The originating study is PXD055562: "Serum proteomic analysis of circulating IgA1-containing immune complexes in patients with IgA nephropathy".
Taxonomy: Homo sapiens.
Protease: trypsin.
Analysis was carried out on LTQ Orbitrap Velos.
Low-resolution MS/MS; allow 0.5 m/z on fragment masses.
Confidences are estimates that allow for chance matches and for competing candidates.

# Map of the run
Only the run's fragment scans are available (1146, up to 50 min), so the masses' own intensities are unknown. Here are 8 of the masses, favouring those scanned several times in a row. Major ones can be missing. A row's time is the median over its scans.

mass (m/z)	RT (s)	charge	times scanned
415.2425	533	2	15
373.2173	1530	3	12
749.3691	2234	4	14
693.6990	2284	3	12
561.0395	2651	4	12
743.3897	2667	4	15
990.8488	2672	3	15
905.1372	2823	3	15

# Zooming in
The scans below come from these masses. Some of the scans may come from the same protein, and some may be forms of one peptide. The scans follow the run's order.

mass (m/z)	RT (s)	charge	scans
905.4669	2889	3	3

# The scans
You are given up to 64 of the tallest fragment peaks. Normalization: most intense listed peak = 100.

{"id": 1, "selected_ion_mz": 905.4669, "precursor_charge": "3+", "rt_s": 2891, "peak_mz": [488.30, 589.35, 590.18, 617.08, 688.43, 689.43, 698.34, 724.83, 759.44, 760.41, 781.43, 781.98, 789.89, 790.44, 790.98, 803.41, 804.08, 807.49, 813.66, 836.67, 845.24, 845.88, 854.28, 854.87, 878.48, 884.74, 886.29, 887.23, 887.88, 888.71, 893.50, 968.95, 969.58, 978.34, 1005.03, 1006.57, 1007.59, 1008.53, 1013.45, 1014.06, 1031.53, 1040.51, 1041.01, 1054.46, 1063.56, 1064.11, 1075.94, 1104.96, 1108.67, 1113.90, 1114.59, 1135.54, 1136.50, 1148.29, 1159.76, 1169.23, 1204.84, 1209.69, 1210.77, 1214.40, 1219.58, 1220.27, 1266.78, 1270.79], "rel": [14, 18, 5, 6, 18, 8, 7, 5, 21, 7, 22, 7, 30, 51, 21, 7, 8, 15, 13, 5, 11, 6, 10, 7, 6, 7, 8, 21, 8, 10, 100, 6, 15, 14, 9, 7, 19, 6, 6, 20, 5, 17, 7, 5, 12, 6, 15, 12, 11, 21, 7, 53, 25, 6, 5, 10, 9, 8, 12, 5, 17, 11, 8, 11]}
Possible peptides:
1. YLTWASRQEPSQ(deam)GTTTFAVTSILR	95%
From: Immunoglobulin heavy constant alpha 1 (IGHA1, P01876)
Annotation:
| m/z | ion |
|---|---|
| 488.30 | y4 |
| 589.35 | y5 |
| 590.18 | y5 M+1 |
| 688.43 | y6 |
| 698.34 | y13 2+ |
| 724.83 | b12 2+ |
| 759.44 | y7 |
| 760.41 | y7 M+1 |
| 781.43 | y15-H2O 2+ |
| 790.44 | y15 2+ |
| 804.08 | b14 2+ |
| 813.66 | y22 3+ |
| 878.48 | b7 |
| 969.58 | b17-H2O 2+ |
| 978.34 | b17 2+ |
| 1005.03 | b18-H2O 2+ |
| 1006.57 | b8 |
| 1007.59 | y9 |
| 1008.53 | y9 M+1 |
| 1014.06 | b18 2+ |
| 1031.53 | y19-H2O 2+ |
| 1040.51 | y19 2+ |
| 1054.46 | b19-H2O 2+ |
| 1063.56 | b19 2+ |
| 1075.94 | y20 2+ |
| 1108.67 | y10 |
| 1113.90 | b20 2+ |
| 1135.54 | b9 |
| 1136.50 | b9 M+1 |
| 1169.23 | y21 2+ |
| 1209.69 | y11 |
| 1210.77 | y22-H2O 2+ |
| 1219.58 | y22 2+ |
| 1266.78 | y12 |
| 1270.79 | b23 2+ |

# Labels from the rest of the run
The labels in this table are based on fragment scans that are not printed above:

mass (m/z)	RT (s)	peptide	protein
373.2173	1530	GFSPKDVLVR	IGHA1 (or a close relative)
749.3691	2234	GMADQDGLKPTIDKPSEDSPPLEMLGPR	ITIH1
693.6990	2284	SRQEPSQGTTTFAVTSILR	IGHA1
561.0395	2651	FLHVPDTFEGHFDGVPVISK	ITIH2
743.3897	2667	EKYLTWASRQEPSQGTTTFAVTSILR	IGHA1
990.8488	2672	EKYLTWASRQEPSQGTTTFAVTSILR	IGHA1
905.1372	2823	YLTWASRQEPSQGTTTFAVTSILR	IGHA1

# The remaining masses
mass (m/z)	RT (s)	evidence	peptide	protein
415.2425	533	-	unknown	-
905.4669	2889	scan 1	YLTWASRQEPSQ(deam)GTTTFAVTSILR	IGHA1